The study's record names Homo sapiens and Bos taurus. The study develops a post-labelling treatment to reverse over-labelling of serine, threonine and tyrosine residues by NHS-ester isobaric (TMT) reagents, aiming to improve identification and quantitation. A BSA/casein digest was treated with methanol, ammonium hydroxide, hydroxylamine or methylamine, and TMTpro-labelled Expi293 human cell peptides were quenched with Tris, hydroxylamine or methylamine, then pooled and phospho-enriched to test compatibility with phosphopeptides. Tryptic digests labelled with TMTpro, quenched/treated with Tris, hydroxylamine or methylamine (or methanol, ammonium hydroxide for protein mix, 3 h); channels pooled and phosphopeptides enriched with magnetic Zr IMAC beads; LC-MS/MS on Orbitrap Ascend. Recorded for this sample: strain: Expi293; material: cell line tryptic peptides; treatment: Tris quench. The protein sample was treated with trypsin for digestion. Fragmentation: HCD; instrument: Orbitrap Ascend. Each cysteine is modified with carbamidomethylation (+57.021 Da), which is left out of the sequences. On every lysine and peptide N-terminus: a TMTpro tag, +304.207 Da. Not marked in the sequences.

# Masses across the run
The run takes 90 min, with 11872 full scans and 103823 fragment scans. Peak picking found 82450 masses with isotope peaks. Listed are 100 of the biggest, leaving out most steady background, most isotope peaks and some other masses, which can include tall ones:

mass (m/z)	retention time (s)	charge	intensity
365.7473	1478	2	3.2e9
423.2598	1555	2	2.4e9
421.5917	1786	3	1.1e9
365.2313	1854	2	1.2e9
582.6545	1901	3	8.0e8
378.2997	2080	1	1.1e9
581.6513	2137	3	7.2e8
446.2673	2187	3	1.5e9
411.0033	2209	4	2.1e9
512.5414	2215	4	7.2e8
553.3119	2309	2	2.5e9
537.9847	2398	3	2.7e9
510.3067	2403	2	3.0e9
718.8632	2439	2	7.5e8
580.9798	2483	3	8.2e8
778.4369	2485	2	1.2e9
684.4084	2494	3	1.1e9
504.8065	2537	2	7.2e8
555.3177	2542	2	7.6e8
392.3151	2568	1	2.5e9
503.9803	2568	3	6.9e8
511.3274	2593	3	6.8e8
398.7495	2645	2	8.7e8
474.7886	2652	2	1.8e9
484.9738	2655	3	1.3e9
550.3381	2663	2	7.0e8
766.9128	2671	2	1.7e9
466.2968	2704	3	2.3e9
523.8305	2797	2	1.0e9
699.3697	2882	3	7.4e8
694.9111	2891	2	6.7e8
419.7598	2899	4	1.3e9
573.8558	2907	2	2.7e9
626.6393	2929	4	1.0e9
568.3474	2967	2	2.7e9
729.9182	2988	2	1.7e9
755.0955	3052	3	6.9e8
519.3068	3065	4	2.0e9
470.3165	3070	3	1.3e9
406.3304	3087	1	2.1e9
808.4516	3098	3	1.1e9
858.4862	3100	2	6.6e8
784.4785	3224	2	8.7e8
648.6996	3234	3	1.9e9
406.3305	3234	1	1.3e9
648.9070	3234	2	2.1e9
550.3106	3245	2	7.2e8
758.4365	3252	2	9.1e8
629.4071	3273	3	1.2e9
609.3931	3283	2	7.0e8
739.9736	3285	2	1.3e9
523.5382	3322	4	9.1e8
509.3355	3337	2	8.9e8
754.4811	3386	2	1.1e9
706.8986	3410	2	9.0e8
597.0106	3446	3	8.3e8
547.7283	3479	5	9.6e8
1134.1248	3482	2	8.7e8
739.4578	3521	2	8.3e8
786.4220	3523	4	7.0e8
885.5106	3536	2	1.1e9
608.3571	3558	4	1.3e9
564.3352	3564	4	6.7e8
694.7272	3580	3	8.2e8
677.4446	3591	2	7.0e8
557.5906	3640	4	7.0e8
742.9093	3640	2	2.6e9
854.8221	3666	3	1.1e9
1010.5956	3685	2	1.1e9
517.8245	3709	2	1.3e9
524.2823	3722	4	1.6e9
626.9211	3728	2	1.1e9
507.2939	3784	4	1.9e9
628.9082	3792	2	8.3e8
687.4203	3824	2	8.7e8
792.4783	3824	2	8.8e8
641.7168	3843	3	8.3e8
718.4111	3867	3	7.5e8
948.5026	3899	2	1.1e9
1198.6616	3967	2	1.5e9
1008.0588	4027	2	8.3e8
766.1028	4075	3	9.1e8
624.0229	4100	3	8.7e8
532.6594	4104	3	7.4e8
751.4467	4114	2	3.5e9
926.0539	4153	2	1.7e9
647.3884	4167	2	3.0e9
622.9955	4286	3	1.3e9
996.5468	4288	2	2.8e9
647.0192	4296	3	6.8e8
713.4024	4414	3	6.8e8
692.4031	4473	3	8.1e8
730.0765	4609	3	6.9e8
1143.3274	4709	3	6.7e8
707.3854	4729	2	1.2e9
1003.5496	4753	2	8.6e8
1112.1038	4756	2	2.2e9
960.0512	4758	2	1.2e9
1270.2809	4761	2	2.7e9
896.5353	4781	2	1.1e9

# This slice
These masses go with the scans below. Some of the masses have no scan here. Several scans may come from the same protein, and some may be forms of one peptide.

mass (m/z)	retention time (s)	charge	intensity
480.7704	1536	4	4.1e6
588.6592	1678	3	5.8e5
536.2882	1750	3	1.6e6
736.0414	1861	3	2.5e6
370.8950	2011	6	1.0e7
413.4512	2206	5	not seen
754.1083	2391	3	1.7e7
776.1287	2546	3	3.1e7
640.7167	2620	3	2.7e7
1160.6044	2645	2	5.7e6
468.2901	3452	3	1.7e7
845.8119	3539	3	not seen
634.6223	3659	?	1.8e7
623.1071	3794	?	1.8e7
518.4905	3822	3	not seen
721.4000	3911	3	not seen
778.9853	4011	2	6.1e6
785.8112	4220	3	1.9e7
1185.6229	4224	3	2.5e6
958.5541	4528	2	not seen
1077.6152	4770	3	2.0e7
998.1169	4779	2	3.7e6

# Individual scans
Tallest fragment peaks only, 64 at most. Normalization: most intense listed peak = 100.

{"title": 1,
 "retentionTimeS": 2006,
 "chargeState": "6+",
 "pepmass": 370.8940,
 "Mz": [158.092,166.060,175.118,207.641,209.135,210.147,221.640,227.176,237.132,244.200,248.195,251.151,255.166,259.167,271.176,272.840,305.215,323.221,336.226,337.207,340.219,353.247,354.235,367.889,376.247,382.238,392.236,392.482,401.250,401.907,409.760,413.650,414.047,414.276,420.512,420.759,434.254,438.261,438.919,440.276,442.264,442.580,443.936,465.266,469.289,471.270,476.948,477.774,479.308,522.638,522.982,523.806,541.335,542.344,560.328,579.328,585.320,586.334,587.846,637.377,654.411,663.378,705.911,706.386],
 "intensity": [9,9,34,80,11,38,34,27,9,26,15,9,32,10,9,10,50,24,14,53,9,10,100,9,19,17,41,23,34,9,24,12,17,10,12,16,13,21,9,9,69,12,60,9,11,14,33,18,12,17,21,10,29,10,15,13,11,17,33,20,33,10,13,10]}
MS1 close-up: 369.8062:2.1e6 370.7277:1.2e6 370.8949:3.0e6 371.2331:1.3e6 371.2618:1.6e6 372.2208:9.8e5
Rank 1: HVLHVQLNRPNKR picked at isotope +1 (strong)
Assigned peaks: 175.118: y1 +R | 409.760: y4++ +PNK | 401.250: y7+++ +LNR | 443.936: y8+++ +Q | 522.638: y10+++ +HV | 442.264: b1 +H | 221.640: b1++ | 541.335: b2 +V | 271.176: b2++ | 654.411: b3 +L | 158.092: y1-NH3 | 414.276: a1 | 367.889: precursor-NH3^6 | 305.215: intact tag

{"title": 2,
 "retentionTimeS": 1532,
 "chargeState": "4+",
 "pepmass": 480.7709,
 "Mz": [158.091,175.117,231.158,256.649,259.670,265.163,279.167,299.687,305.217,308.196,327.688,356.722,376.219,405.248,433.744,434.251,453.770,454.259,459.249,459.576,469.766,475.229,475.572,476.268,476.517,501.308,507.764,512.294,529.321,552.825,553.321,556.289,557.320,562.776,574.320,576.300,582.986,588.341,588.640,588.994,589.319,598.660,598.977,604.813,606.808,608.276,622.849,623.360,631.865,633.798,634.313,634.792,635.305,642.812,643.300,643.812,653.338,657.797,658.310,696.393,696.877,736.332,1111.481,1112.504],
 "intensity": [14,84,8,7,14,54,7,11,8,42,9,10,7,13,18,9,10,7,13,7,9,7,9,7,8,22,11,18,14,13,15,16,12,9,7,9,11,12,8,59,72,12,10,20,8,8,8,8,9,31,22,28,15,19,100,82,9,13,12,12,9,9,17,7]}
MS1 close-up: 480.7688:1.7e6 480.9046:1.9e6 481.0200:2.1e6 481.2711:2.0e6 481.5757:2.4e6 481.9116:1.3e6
Rank 1: RGPPPPPTASEPTRR (very strong)
Assigned peaks: 175.117: y1 +R | 529.321: y4 +PTR | 265.163: y4++ | 459.249: y8++ | 507.764: y9++ +P | 556.289: y10++ +P | 604.813: y11++ +P | 653.338: y12++ +P | 231.158: b1++ +R | 259.670: b2++ +G | 308.196: b3++ +P | 356.722: b4++ +P | 405.248: b5++ +P | 453.770: b6++ +P | 552.825: b8++ +PT | 588.341: b9++ +A | 631.865: b10++ +S | 696.393: b11++ +E | 158.091: y1-NH3 | 512.294: y4-NH3 | 256.649: y4-NH3++ | 501.308: b2-NH3 | 299.687: b3-NH3++ | 622.849: b10-H2O++ | 623.360: b10-NH3++ | 476.268: precursor-H2O++++ | 476.517: precursor-NH3++++ | 553.321: b8++ M+1

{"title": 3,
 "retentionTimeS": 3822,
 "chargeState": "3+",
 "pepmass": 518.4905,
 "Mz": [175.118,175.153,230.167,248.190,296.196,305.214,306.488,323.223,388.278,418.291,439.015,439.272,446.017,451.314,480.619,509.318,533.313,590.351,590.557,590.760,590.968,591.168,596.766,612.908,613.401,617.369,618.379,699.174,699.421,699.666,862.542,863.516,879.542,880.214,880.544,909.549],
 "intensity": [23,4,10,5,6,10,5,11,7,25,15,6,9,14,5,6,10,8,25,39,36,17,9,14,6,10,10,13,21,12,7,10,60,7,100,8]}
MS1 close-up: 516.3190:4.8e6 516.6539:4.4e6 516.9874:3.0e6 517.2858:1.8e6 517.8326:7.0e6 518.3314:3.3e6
Rank 1: none found

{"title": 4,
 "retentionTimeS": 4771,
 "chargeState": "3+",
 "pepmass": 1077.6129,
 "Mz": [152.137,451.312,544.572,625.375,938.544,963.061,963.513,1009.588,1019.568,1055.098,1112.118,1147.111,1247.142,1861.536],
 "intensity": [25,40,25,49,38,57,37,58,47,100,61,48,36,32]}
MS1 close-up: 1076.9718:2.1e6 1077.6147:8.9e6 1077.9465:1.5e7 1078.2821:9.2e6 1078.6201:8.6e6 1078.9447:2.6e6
Rank 1: VFPDKEVMLDAALALAAEISSK (strong)
Assigned peaks: 451.312: y1 +K | 625.375: y3 +SS | 938.544: y6 +AEI | 1009.588: y7 +A | 1019.568: b13++ | 1055.098: b14++ +A

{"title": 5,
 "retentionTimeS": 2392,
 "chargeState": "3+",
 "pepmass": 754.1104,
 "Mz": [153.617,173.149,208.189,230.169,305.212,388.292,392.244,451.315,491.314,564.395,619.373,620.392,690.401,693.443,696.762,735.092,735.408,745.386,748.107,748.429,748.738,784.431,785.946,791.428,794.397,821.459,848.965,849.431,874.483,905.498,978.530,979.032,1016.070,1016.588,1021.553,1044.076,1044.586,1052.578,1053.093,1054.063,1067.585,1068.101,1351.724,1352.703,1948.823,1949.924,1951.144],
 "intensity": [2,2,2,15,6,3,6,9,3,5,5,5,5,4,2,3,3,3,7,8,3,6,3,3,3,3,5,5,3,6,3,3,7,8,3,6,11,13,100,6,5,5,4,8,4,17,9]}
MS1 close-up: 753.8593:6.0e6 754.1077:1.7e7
Rank 1: SVQATTENKELK (very strong)
Assigned peaks: 451.315: y1 +K | 564.395: y2 +L | 693.443: y3 +E | 620.392: y5++ +NK | 392.244: b1 +S | 491.314: b2 +V | 619.373: b3 +Q | 690.401: b4 +A | 1021.553: b7 +TTE | 784.431: b9++ +NK | 848.965: b10++ +E | 905.498: b11++ +L | 874.483: b6-H2O | 748.107: precursor-H2O+++ | 748.429: precursor-NH3+++ | 305.212: intact tag

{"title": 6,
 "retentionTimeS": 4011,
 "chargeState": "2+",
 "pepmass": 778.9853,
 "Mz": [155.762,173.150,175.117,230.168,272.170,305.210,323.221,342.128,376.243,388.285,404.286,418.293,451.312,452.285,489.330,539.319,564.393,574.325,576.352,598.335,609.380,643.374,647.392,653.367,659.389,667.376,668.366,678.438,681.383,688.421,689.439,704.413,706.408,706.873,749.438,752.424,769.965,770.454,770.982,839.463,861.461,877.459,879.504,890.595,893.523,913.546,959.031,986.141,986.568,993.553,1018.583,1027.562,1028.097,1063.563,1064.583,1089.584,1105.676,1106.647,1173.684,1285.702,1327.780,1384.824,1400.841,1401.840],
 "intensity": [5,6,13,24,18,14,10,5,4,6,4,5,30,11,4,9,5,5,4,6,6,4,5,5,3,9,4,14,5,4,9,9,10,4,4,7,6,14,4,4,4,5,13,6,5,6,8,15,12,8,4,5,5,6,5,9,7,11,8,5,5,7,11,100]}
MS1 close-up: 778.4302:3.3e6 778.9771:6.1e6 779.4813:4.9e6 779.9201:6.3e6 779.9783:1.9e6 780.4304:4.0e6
Rank 1: FSQIVNLK (strong)
Assigned peaks: 451.312: y1 +K | 564.393: y2 +L | 678.438: y3 +N | 890.595: y5 +IV | 1105.676: y7 +SQ | 452.285: b1 +F | 539.319: b2 +S | 667.376: b3 +Q | 879.504: b5 +IV | 993.553: b6 +N | 1106.647: b7 +L | 769.965: precursor-H2O++ | 770.454: precursor-NH3++

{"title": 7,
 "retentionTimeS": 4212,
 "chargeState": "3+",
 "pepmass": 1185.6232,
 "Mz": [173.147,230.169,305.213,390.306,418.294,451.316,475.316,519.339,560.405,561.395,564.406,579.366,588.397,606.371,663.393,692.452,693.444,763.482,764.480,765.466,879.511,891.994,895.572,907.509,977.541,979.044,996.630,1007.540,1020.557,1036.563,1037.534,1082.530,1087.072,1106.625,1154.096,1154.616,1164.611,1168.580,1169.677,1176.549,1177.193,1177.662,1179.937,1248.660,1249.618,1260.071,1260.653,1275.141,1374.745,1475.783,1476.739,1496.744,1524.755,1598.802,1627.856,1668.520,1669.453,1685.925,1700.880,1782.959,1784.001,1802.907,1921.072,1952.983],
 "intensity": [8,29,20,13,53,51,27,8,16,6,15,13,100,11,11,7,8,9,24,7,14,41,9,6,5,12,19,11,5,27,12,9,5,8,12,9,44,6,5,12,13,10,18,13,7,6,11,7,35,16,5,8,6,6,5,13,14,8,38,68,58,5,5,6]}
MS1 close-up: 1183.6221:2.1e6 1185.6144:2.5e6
Rank 1: ITSGPFEPDLYKSEM[+15.9949]EVQDAELK (very strong)
Assigned peaks: 451.316: y1 +K | 564.406: y2 +L | 693.444: y3 +E | 764.480: y4 +A | 879.511: y5 +D | 1106.625: y7 +VQ | 1598.802: y11 | 1154.096: y14++ +LYK | 418.294: b1 +I | 519.339: b2 +T | 606.371: b3 +S | 663.393: b4 +G | 907.509: b6 +PF | 1036.563: b7 +E | 1248.660: b9 +PD | 1524.755: b11 +LY | 979.044: b12++ +K | 1087.072: b14++ +SE | 1007.540: y12-NH3++ | 390.306: a1 | 1179.937: precursor-NH3+++ | 305.213: intact tag
Further peaks fit a co-eluting peptide: LGLPPLTPEQQEALQK (2+), giving 475.316: b2 | 588.397: b3 | 996.630: b7 | 1374.745: y9 | 1475.783: y10 | 1685.925: y12

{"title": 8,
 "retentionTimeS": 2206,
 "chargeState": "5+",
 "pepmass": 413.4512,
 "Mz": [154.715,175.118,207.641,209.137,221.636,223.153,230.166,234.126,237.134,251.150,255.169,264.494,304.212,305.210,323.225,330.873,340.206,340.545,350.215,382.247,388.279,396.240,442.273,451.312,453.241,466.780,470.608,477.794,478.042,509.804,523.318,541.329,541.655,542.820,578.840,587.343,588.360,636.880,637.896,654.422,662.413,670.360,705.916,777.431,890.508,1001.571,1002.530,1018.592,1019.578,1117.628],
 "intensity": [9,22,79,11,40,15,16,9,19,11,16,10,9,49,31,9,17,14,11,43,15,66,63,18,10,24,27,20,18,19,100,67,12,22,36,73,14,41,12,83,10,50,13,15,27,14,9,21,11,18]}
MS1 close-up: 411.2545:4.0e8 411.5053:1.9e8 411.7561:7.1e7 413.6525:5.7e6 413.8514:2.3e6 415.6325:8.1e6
Rank 1: HVLHVQLNRPNK (very strong)
Assigned peaks: 451.312: y1 +K | 662.413: y3 +PN | 466.780: y5++ +NR | 523.318: y6++ +L | 587.343: y7++ +Q | 636.880: y8++ +V | 470.608: y9+++ +H | 541.329: y11+++ +VL | 442.273: b1 +H | 221.636: b1++ | 654.422: b3 +VL | 396.240: b4++ +H | 264.494: b4+++ | 1018.592: b6 +VQ | 509.804: b6++ | 340.206: b6+++ | 578.840: y7-NH3++ | 1001.571: b6-NH3 | 209.137: int(HV-CO) | 237.134: int(HV) | 350.215: int(VLH) | 305.210: intact tag

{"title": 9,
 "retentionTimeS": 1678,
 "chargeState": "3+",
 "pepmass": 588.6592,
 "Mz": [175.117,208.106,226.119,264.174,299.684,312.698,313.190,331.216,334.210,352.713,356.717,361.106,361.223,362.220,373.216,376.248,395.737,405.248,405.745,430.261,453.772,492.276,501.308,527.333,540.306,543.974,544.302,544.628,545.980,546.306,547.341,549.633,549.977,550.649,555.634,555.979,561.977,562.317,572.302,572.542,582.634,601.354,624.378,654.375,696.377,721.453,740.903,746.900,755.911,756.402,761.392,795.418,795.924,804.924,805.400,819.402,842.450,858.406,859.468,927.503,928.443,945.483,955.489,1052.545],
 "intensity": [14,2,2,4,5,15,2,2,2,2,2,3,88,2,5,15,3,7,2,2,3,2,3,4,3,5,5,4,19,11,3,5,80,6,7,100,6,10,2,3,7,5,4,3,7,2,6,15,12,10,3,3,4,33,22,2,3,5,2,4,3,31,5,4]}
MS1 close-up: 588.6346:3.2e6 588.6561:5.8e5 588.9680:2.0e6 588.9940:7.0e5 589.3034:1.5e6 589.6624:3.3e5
Against scan 2, this peptide measures about 156.10 Da lighter. The peaks in common include that scan's b4++, b5++, b6++, b11++ and y1. Moved by the same mass: that scan's y4 to 373.216 (y3 here).
Rank 1: RGPPPPPTASEPTR (strong)
Assigned peaks: 175.117: y1 +R | 373.216: y3 +PT | 761.392: y7 | 955.489: y9 +PP | 1052.545: y10 +P | 356.717: b4++ | 405.248: b5++ +P | 453.772: b6++ +P | 696.377: b11++ | 795.418: b13++ +PT | 501.308: b2-NH3 | 299.684: b3-NH3++ | 544.302: b8-NH3++ | 795.924: b13++ M+1

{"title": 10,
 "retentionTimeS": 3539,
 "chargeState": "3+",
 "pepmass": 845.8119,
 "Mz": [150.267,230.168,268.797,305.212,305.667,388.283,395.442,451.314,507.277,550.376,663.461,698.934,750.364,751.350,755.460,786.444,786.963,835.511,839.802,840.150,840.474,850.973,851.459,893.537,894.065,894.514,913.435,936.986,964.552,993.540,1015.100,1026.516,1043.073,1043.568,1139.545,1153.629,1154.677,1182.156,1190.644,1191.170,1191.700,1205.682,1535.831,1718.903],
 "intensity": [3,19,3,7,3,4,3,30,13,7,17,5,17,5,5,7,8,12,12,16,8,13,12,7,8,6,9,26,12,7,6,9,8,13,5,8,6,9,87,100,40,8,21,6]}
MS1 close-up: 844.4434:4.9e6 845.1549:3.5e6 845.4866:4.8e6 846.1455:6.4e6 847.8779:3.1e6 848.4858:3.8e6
Rank 1: SDQDYILKEGDLVK (very strong)
Assigned peaks: 451.314: y1 +K | 663.461: y3 +LV | 835.511: y5 +GD | 964.552: y6 +E | 698.934: y7++ +K | 893.537: y10++ +YIL | 1015.100: y12++ +QD | 507.277: b2 +SD | 750.364: b4 +QD | 913.435: b5 +Y | 1026.516: b6 +I | 786.444: b8++ +LK | 850.973: b9++ +E | 936.986: b11++ +GD | 993.540: b12++ +L | 1043.073: b13++ +V | 839.802: precursor-H2O+++ | 840.150: precursor-NH3+++ | 305.212: intact tag | 1043.568: b13++ M+1

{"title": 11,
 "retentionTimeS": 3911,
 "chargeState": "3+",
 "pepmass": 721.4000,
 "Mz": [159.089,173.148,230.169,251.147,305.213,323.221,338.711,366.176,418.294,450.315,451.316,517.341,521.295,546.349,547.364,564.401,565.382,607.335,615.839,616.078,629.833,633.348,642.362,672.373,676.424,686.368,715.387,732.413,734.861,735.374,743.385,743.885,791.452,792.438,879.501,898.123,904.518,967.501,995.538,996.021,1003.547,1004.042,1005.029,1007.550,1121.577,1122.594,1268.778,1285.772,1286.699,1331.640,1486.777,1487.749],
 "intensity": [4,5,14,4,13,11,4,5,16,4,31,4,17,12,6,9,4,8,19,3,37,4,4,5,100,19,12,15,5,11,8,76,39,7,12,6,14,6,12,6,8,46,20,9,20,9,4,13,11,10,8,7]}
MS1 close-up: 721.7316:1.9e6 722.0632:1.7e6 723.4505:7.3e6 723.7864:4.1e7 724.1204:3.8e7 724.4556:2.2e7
Rank 1: LQWFQNHLDPQK (very strong)
Assigned peaks: 451.316: y1 +K | 676.424: y3 +PQ | 338.711: y3++ | 791.452: y4 +D | 904.518: y5 +L | 521.295: y6++ +H | 642.362: y8++ +QN | 418.294: b1 +L | 546.349: b2 +Q | 879.501: b4 +WF | 1007.550: b5 +Q | 1121.577: b6 +N | 629.833: b7++ +H | 686.368: b8++ +L | 1486.777: b9 +D | 743.885: b9++ | 633.348: y8-H2O++ | 735.374: b9-NH3++ | 715.387: precursor-H2O+++ | 251.147: int(HL) | 366.176: int(HLD) | 159.089: imm W | 305.213: intact tag

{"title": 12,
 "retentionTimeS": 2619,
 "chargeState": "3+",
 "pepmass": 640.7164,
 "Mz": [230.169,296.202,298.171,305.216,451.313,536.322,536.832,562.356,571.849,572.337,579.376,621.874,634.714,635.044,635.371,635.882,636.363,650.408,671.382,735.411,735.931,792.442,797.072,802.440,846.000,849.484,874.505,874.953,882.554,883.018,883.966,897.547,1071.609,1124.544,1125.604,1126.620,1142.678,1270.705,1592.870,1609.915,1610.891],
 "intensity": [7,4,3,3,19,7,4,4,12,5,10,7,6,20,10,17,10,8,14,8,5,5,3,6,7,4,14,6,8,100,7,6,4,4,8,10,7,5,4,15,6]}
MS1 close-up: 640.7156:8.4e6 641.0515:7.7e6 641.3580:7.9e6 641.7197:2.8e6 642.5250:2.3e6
Rank 1: LRPESALAQAQK (strong)
Assigned peaks: 451.313: y1 +K | 579.376: y2 +Q | 650.408: y3 +A | 536.322: b7++ | 1142.678: b8 +A | 571.849: b8++ | 1270.705: b9 +Q | 635.882: b9++ | 671.382: b10++ +A | 735.411: b11++ +Q | 562.356: y2-NH3 | 634.714: precursor-H2O+++ | 635.044: precursor-NH3+++

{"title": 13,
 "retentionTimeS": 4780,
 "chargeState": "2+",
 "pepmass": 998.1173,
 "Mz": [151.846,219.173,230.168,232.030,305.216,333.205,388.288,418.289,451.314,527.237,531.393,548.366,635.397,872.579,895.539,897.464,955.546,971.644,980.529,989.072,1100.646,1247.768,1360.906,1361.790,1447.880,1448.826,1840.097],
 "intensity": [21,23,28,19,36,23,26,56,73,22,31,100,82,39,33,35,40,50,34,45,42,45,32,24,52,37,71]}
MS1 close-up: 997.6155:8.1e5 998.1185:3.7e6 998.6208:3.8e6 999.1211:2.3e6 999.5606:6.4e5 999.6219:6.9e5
Rank 1: IIVELVEFISPK (very strong)
Assigned peaks: 451.314: y1 +K | 548.366: y2 +P | 635.397: y3 +S | 531.393: b2 +II | 872.579: b5 +VEL | 971.644: b6 +V | 1247.768: b8 +EF | 1447.880: b10 +IS | 305.216: intact tag

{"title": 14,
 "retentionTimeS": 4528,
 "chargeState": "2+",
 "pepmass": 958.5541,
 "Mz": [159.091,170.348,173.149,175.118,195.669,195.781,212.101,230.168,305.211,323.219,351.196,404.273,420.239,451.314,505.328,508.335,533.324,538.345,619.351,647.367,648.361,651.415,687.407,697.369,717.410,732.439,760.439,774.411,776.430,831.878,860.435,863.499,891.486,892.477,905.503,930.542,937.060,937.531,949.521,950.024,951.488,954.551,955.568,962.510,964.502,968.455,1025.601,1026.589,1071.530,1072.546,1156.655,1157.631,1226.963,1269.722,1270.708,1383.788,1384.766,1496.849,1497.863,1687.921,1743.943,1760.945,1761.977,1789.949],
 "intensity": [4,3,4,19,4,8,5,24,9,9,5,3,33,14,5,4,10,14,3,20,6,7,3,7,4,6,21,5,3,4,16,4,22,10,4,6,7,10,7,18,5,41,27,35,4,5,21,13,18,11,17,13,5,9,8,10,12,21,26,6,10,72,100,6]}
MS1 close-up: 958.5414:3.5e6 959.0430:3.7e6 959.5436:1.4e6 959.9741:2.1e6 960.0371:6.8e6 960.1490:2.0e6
Rank 1: DLNLMAPGLTIQAVR (strong)
Assigned peaks: 175.118: y1 +R | 687.407: y6 | 954.551: y9 +PGL | 1025.601: y10 +A | 1156.655: y11 +M | 1269.722: y12 +L | 1383.788: y13 +N | 1496.849: y14 +L | 420.239: b1 +D | 533.324: b2 +L | 647.367: b3 +N | 760.439: b4 +L | 891.486: b5 +M | 962.510: b6 +A | 937.531: y9-NH3 | 505.328: a2 | 949.521: precursor-H2O++ | 950.024: precursor-NH3++ | 305.211: intact tag | 1497.863: y14 M+1

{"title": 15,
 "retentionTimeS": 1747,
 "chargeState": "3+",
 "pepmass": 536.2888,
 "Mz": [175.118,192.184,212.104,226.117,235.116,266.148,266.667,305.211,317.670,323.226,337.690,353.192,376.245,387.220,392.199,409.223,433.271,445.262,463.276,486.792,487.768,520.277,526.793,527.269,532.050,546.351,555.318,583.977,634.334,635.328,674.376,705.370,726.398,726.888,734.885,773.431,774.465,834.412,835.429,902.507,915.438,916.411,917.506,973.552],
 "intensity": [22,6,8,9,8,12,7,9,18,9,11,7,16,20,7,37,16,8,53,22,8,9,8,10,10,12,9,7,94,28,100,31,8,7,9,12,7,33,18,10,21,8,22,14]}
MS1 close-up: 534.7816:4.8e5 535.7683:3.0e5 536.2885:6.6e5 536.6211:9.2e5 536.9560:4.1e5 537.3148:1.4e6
Rank 1: ASPNVEAPQPHR (very strong)
Assigned peaks: 175.118: y1 +R | 409.223: y3 +PH | 634.334: y5 +PQ | 317.670: y5++ | 705.370: y6 +A | 353.192: y6++ | 834.412: y7 +E | 376.245: b1 +A | 463.276: b2 +S | 674.376: b4 +PN | 773.431: b5 +V | 902.507: b6 +E | 392.199: y3-NH3 | 445.262: b2-H2O | 226.117: int(PQ) | 235.116: int(PH) | 305.211: intact tag

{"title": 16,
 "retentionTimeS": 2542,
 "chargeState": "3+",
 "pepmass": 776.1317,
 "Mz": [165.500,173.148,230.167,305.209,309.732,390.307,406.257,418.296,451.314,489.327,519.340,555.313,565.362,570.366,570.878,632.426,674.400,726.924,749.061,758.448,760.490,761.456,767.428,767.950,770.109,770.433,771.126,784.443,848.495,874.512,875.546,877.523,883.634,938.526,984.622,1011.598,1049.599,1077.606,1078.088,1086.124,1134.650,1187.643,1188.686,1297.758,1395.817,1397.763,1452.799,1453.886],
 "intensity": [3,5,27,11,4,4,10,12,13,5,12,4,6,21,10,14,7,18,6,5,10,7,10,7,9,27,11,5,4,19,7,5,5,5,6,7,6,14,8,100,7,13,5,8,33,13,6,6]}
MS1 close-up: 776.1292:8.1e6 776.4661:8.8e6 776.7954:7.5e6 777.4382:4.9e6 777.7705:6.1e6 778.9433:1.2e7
Rank 1: TIIQNPTDQQKK (very strong)
Assigned peaks: 451.314: y1 +K | 570.366: y4++ +QQK | 726.924: y7++ +PTD | 406.257: b1 +T | 519.340: b2 +I | 632.426: b3 +I | 760.490: b4 +Q | 874.512: b5 +N | 1187.643: b8 +PTD | 938.526: b11++ +QQK | 770.109: precursor-H2O+++ | 305.209: intact tag

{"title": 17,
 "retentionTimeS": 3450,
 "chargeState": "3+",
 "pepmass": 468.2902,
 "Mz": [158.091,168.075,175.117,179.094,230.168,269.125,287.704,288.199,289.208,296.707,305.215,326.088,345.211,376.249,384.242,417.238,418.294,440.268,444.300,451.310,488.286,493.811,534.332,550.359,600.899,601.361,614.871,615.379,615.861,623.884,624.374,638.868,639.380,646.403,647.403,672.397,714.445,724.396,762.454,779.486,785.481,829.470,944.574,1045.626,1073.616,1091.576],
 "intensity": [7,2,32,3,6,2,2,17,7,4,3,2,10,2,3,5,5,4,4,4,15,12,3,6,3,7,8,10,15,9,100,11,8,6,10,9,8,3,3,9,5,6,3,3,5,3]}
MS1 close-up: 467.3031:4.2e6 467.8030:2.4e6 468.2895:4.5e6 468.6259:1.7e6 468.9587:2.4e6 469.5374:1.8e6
Rank 1: IRDLIAIER (very strong)
Assigned peaks: 175.117: y1 +R | 417.238: y3 +IE | 488.286: y4 +A | 601.361: y5 +I | 714.445: y6 +L | 829.470: y7 +D | 418.294: b1 +I | 287.704: b2++ +R | 345.211: b3++ +D | 493.811: b6++ +LIA | 550.359: b7++ +I | 614.871: b8++ +E | 158.091: y1-NH3 | 672.397: b3-NH3 | 785.481: b4-NH3

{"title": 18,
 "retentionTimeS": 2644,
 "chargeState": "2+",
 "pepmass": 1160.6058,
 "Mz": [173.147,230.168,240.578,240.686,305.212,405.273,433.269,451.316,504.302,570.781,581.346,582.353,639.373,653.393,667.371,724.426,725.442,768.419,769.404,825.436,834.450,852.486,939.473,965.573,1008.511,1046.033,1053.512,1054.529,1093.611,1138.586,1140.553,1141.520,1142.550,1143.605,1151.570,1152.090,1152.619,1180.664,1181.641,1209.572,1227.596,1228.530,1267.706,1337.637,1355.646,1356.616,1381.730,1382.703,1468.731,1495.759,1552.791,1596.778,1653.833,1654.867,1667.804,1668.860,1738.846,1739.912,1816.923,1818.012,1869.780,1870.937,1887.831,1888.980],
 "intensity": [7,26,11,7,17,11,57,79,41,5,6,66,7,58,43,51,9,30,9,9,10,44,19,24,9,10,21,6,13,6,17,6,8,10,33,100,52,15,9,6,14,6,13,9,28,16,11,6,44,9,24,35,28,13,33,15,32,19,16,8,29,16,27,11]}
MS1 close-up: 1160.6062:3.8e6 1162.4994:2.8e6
Rank 1: QAYTGNNSSQIQAAMK (very strong)
Assigned peaks: 451.316: y1 +K | 582.353: y2 +M | 653.393: y3 +A | 724.426: y4 +A | 852.486: y5 +Q | 965.573: y6 +I | 1093.611: y7 +Q | 1180.664: y8 +S | 1267.706: y9 +S | 1381.730: y10 +N | 1495.759: y11 +N | 1552.791: y12 +G | 1653.833: y13 +T | 1816.923: y14 +Y | 433.269: b1 +Q | 504.302: b2 +A | 667.371: b3 +Y | 768.419: b4 +T | 825.436: b5 +G | 939.473: b6 +N | 1053.512: b7 +N | 1140.553: b8 +S | 1227.596: b9 +S | 1355.646: b10 +Q | 1468.731: b11 +I | 1596.778: b12 +Q | 1667.804: b13 +A | 1738.846: b14 +A | 1870.937: y15-NH3 | 1209.572: b9-H2O | 1337.637: b10-H2O | 405.273: a1 | 639.373: a3 | 1152.090: precursor-NH3++ | 305.212: intact tag

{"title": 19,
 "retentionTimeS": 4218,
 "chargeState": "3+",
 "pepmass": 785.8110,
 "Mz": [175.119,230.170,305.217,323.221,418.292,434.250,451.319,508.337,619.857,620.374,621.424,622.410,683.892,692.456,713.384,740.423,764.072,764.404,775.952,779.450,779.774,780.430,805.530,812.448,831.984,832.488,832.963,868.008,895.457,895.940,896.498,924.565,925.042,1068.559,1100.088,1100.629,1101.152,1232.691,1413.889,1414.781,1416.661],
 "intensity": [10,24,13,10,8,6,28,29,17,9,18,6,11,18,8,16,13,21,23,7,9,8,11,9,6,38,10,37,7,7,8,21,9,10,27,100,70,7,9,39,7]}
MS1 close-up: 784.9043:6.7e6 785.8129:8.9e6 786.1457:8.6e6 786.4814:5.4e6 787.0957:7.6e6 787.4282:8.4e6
Rank 1: EGSLKDQLALAIGK (very strong)
Assigned peaks: 451.319: y1 +K | 508.337: y2 +G | 621.424: y3 +I | 692.456: y4 +A | 805.530: y5 +L | 434.250: b1 +E | 619.857: b6++ | 683.892: b7++ +Q | 740.423: b8++ +L | 775.952: b9++ +A | 832.488: b10++ +L | 868.008: b11++ +A | 924.565: b12++ +I

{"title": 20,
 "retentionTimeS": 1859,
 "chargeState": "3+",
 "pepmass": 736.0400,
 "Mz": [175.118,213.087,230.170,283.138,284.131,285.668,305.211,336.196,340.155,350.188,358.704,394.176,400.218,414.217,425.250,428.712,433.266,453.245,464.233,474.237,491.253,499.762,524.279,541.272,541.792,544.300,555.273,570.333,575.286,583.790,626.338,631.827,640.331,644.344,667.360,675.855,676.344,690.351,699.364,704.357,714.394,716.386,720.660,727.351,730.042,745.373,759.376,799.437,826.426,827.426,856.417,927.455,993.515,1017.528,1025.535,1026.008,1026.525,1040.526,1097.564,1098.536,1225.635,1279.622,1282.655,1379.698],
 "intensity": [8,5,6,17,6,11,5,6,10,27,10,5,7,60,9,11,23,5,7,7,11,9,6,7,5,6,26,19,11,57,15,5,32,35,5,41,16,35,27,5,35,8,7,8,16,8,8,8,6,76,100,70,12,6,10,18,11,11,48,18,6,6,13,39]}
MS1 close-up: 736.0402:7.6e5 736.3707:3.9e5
Rank 1: QHEQPGQGIAPDAVNGQR (very strong)
Assigned peaks: 175.118: y1 +R | 474.237: y4 +NGQ | 644.344: y6 +AV | 759.376: y7 +D | 856.417: y8 +P | 428.712: y8++ | 927.455: y9 +A | 464.233: y9++ | 1040.526: y10 +I | 1097.564: y11 +G | 1225.635: y12 +Q | 1282.655: y13 +G | 1379.698: y14 +P | 690.351: y14++ | 433.266: b1 +Q | 570.333: b2 +H | 285.668: b2++ | 699.364: b3 +E | 350.188: b3++ | 827.426: b4 +Q | 414.217: b4++ | 491.253: b6++ +PG | 555.273: b7++ +Q | 583.790: b8++ +G | 640.331: b9++ +I | 675.855: b10++ +A | 745.373: y15-H2O++ | 575.286: b8-NH3++ | 631.827: b9-NH3++ | 799.437: a4 | 730.042: precursor-H2O+++ | 213.087: int(PD) | 283.138: int(QPG) | 453.245: int(PGQGI) | 524.279: int(PGQGIA) | 305.211: intact tag

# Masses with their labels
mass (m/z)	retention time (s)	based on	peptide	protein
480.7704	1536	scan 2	RGPPPPPTASEPTRR	TCERG1
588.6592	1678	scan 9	RGPPPPPTASEPTR	TCERG1
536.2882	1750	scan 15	ASPNVEAPQPHR	LRBA
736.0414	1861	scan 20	QHEQPGQGIAPDAVNGQR	LRBA
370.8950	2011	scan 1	HVLHVQLNRPNKR picked at isotope +1	ECH1
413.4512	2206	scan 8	HVLHVQLNRPNK	ECH1
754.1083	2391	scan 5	SVQATTENKELK	ECH1
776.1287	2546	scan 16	TIIQNPTDQQKK	PA2G4
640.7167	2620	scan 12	LRPESALAQAQK	TOMM70
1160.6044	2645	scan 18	QAYTGNNSSQIQAAMK	TOMM70
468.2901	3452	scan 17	IRDLIAIER	NGLY1
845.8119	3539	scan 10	SDQDYILKEGDLVK	PA2G4
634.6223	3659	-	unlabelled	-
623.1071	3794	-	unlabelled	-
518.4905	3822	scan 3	unlabelled	-
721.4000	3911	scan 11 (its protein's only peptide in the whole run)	LQWFQNHLDPQK	TMA16 (rests on one peptide)
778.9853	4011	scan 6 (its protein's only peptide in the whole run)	FSQIVNLK	CPSF2 (rests on one peptide)
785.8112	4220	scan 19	EGSLKDQLALAIGK	TSFM
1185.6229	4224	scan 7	ITSGPFEPDLYKSEM[+15.9949]EVQDAELK	PA2G4
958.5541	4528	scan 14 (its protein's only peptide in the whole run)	DLNLMAPGLTIQAVR	ERLIN1 (rests on one peptide)
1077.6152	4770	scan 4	VFPDKEVMLDAALALAAEISSK	ECH1
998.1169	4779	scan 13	IIVELVEFISPK	NGLY1

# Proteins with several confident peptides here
- Scans 1, 4, 5 and 8: 4 peptides of Delta(3,5)-Delta(2,4)-dienoyl-CoA isomerase, mitochondrial (ECH1, Q13011). These scans cover residues 66-78, 246-267 and 310-321 of its 328 residues.
- Scans 2 and 9: 2 peptides of Transcription elongation regulator 1 (TCERG1, O14776). These scans cover residues 1081-1095 of its 1098 residues.
- Scans 7, 10 and 16: 3 peptides of Proliferation-associated protein 2G4 (PA2G4, Q9UQ80). These scans cover residues 94-107, 200-211 and 333-355 of its 394 residues.
- Scans 12 and 18: 2 peptides of Mitochondrial import receptor subunit TOM70 (TOMM70, O94826). These scans cover residues 430-441 and 448-463 of its 608 residues.
- Scans 13 and 17: 2 peptides of Peptide-N(4)-(N-acetyl-beta-glucosaminyl)asparagine amidase (NGLY1, Q96IV0). These scans cover residues 101-109 and 437-448 of its 654 residues.
- Scans 15 and 20: 2 peptides of Lipopolysaccharide-responsive and beige-like anchor protein (LRBA, P50851). These scans cover residues 1260-1271 and 1279-1296 of its 2863 residues.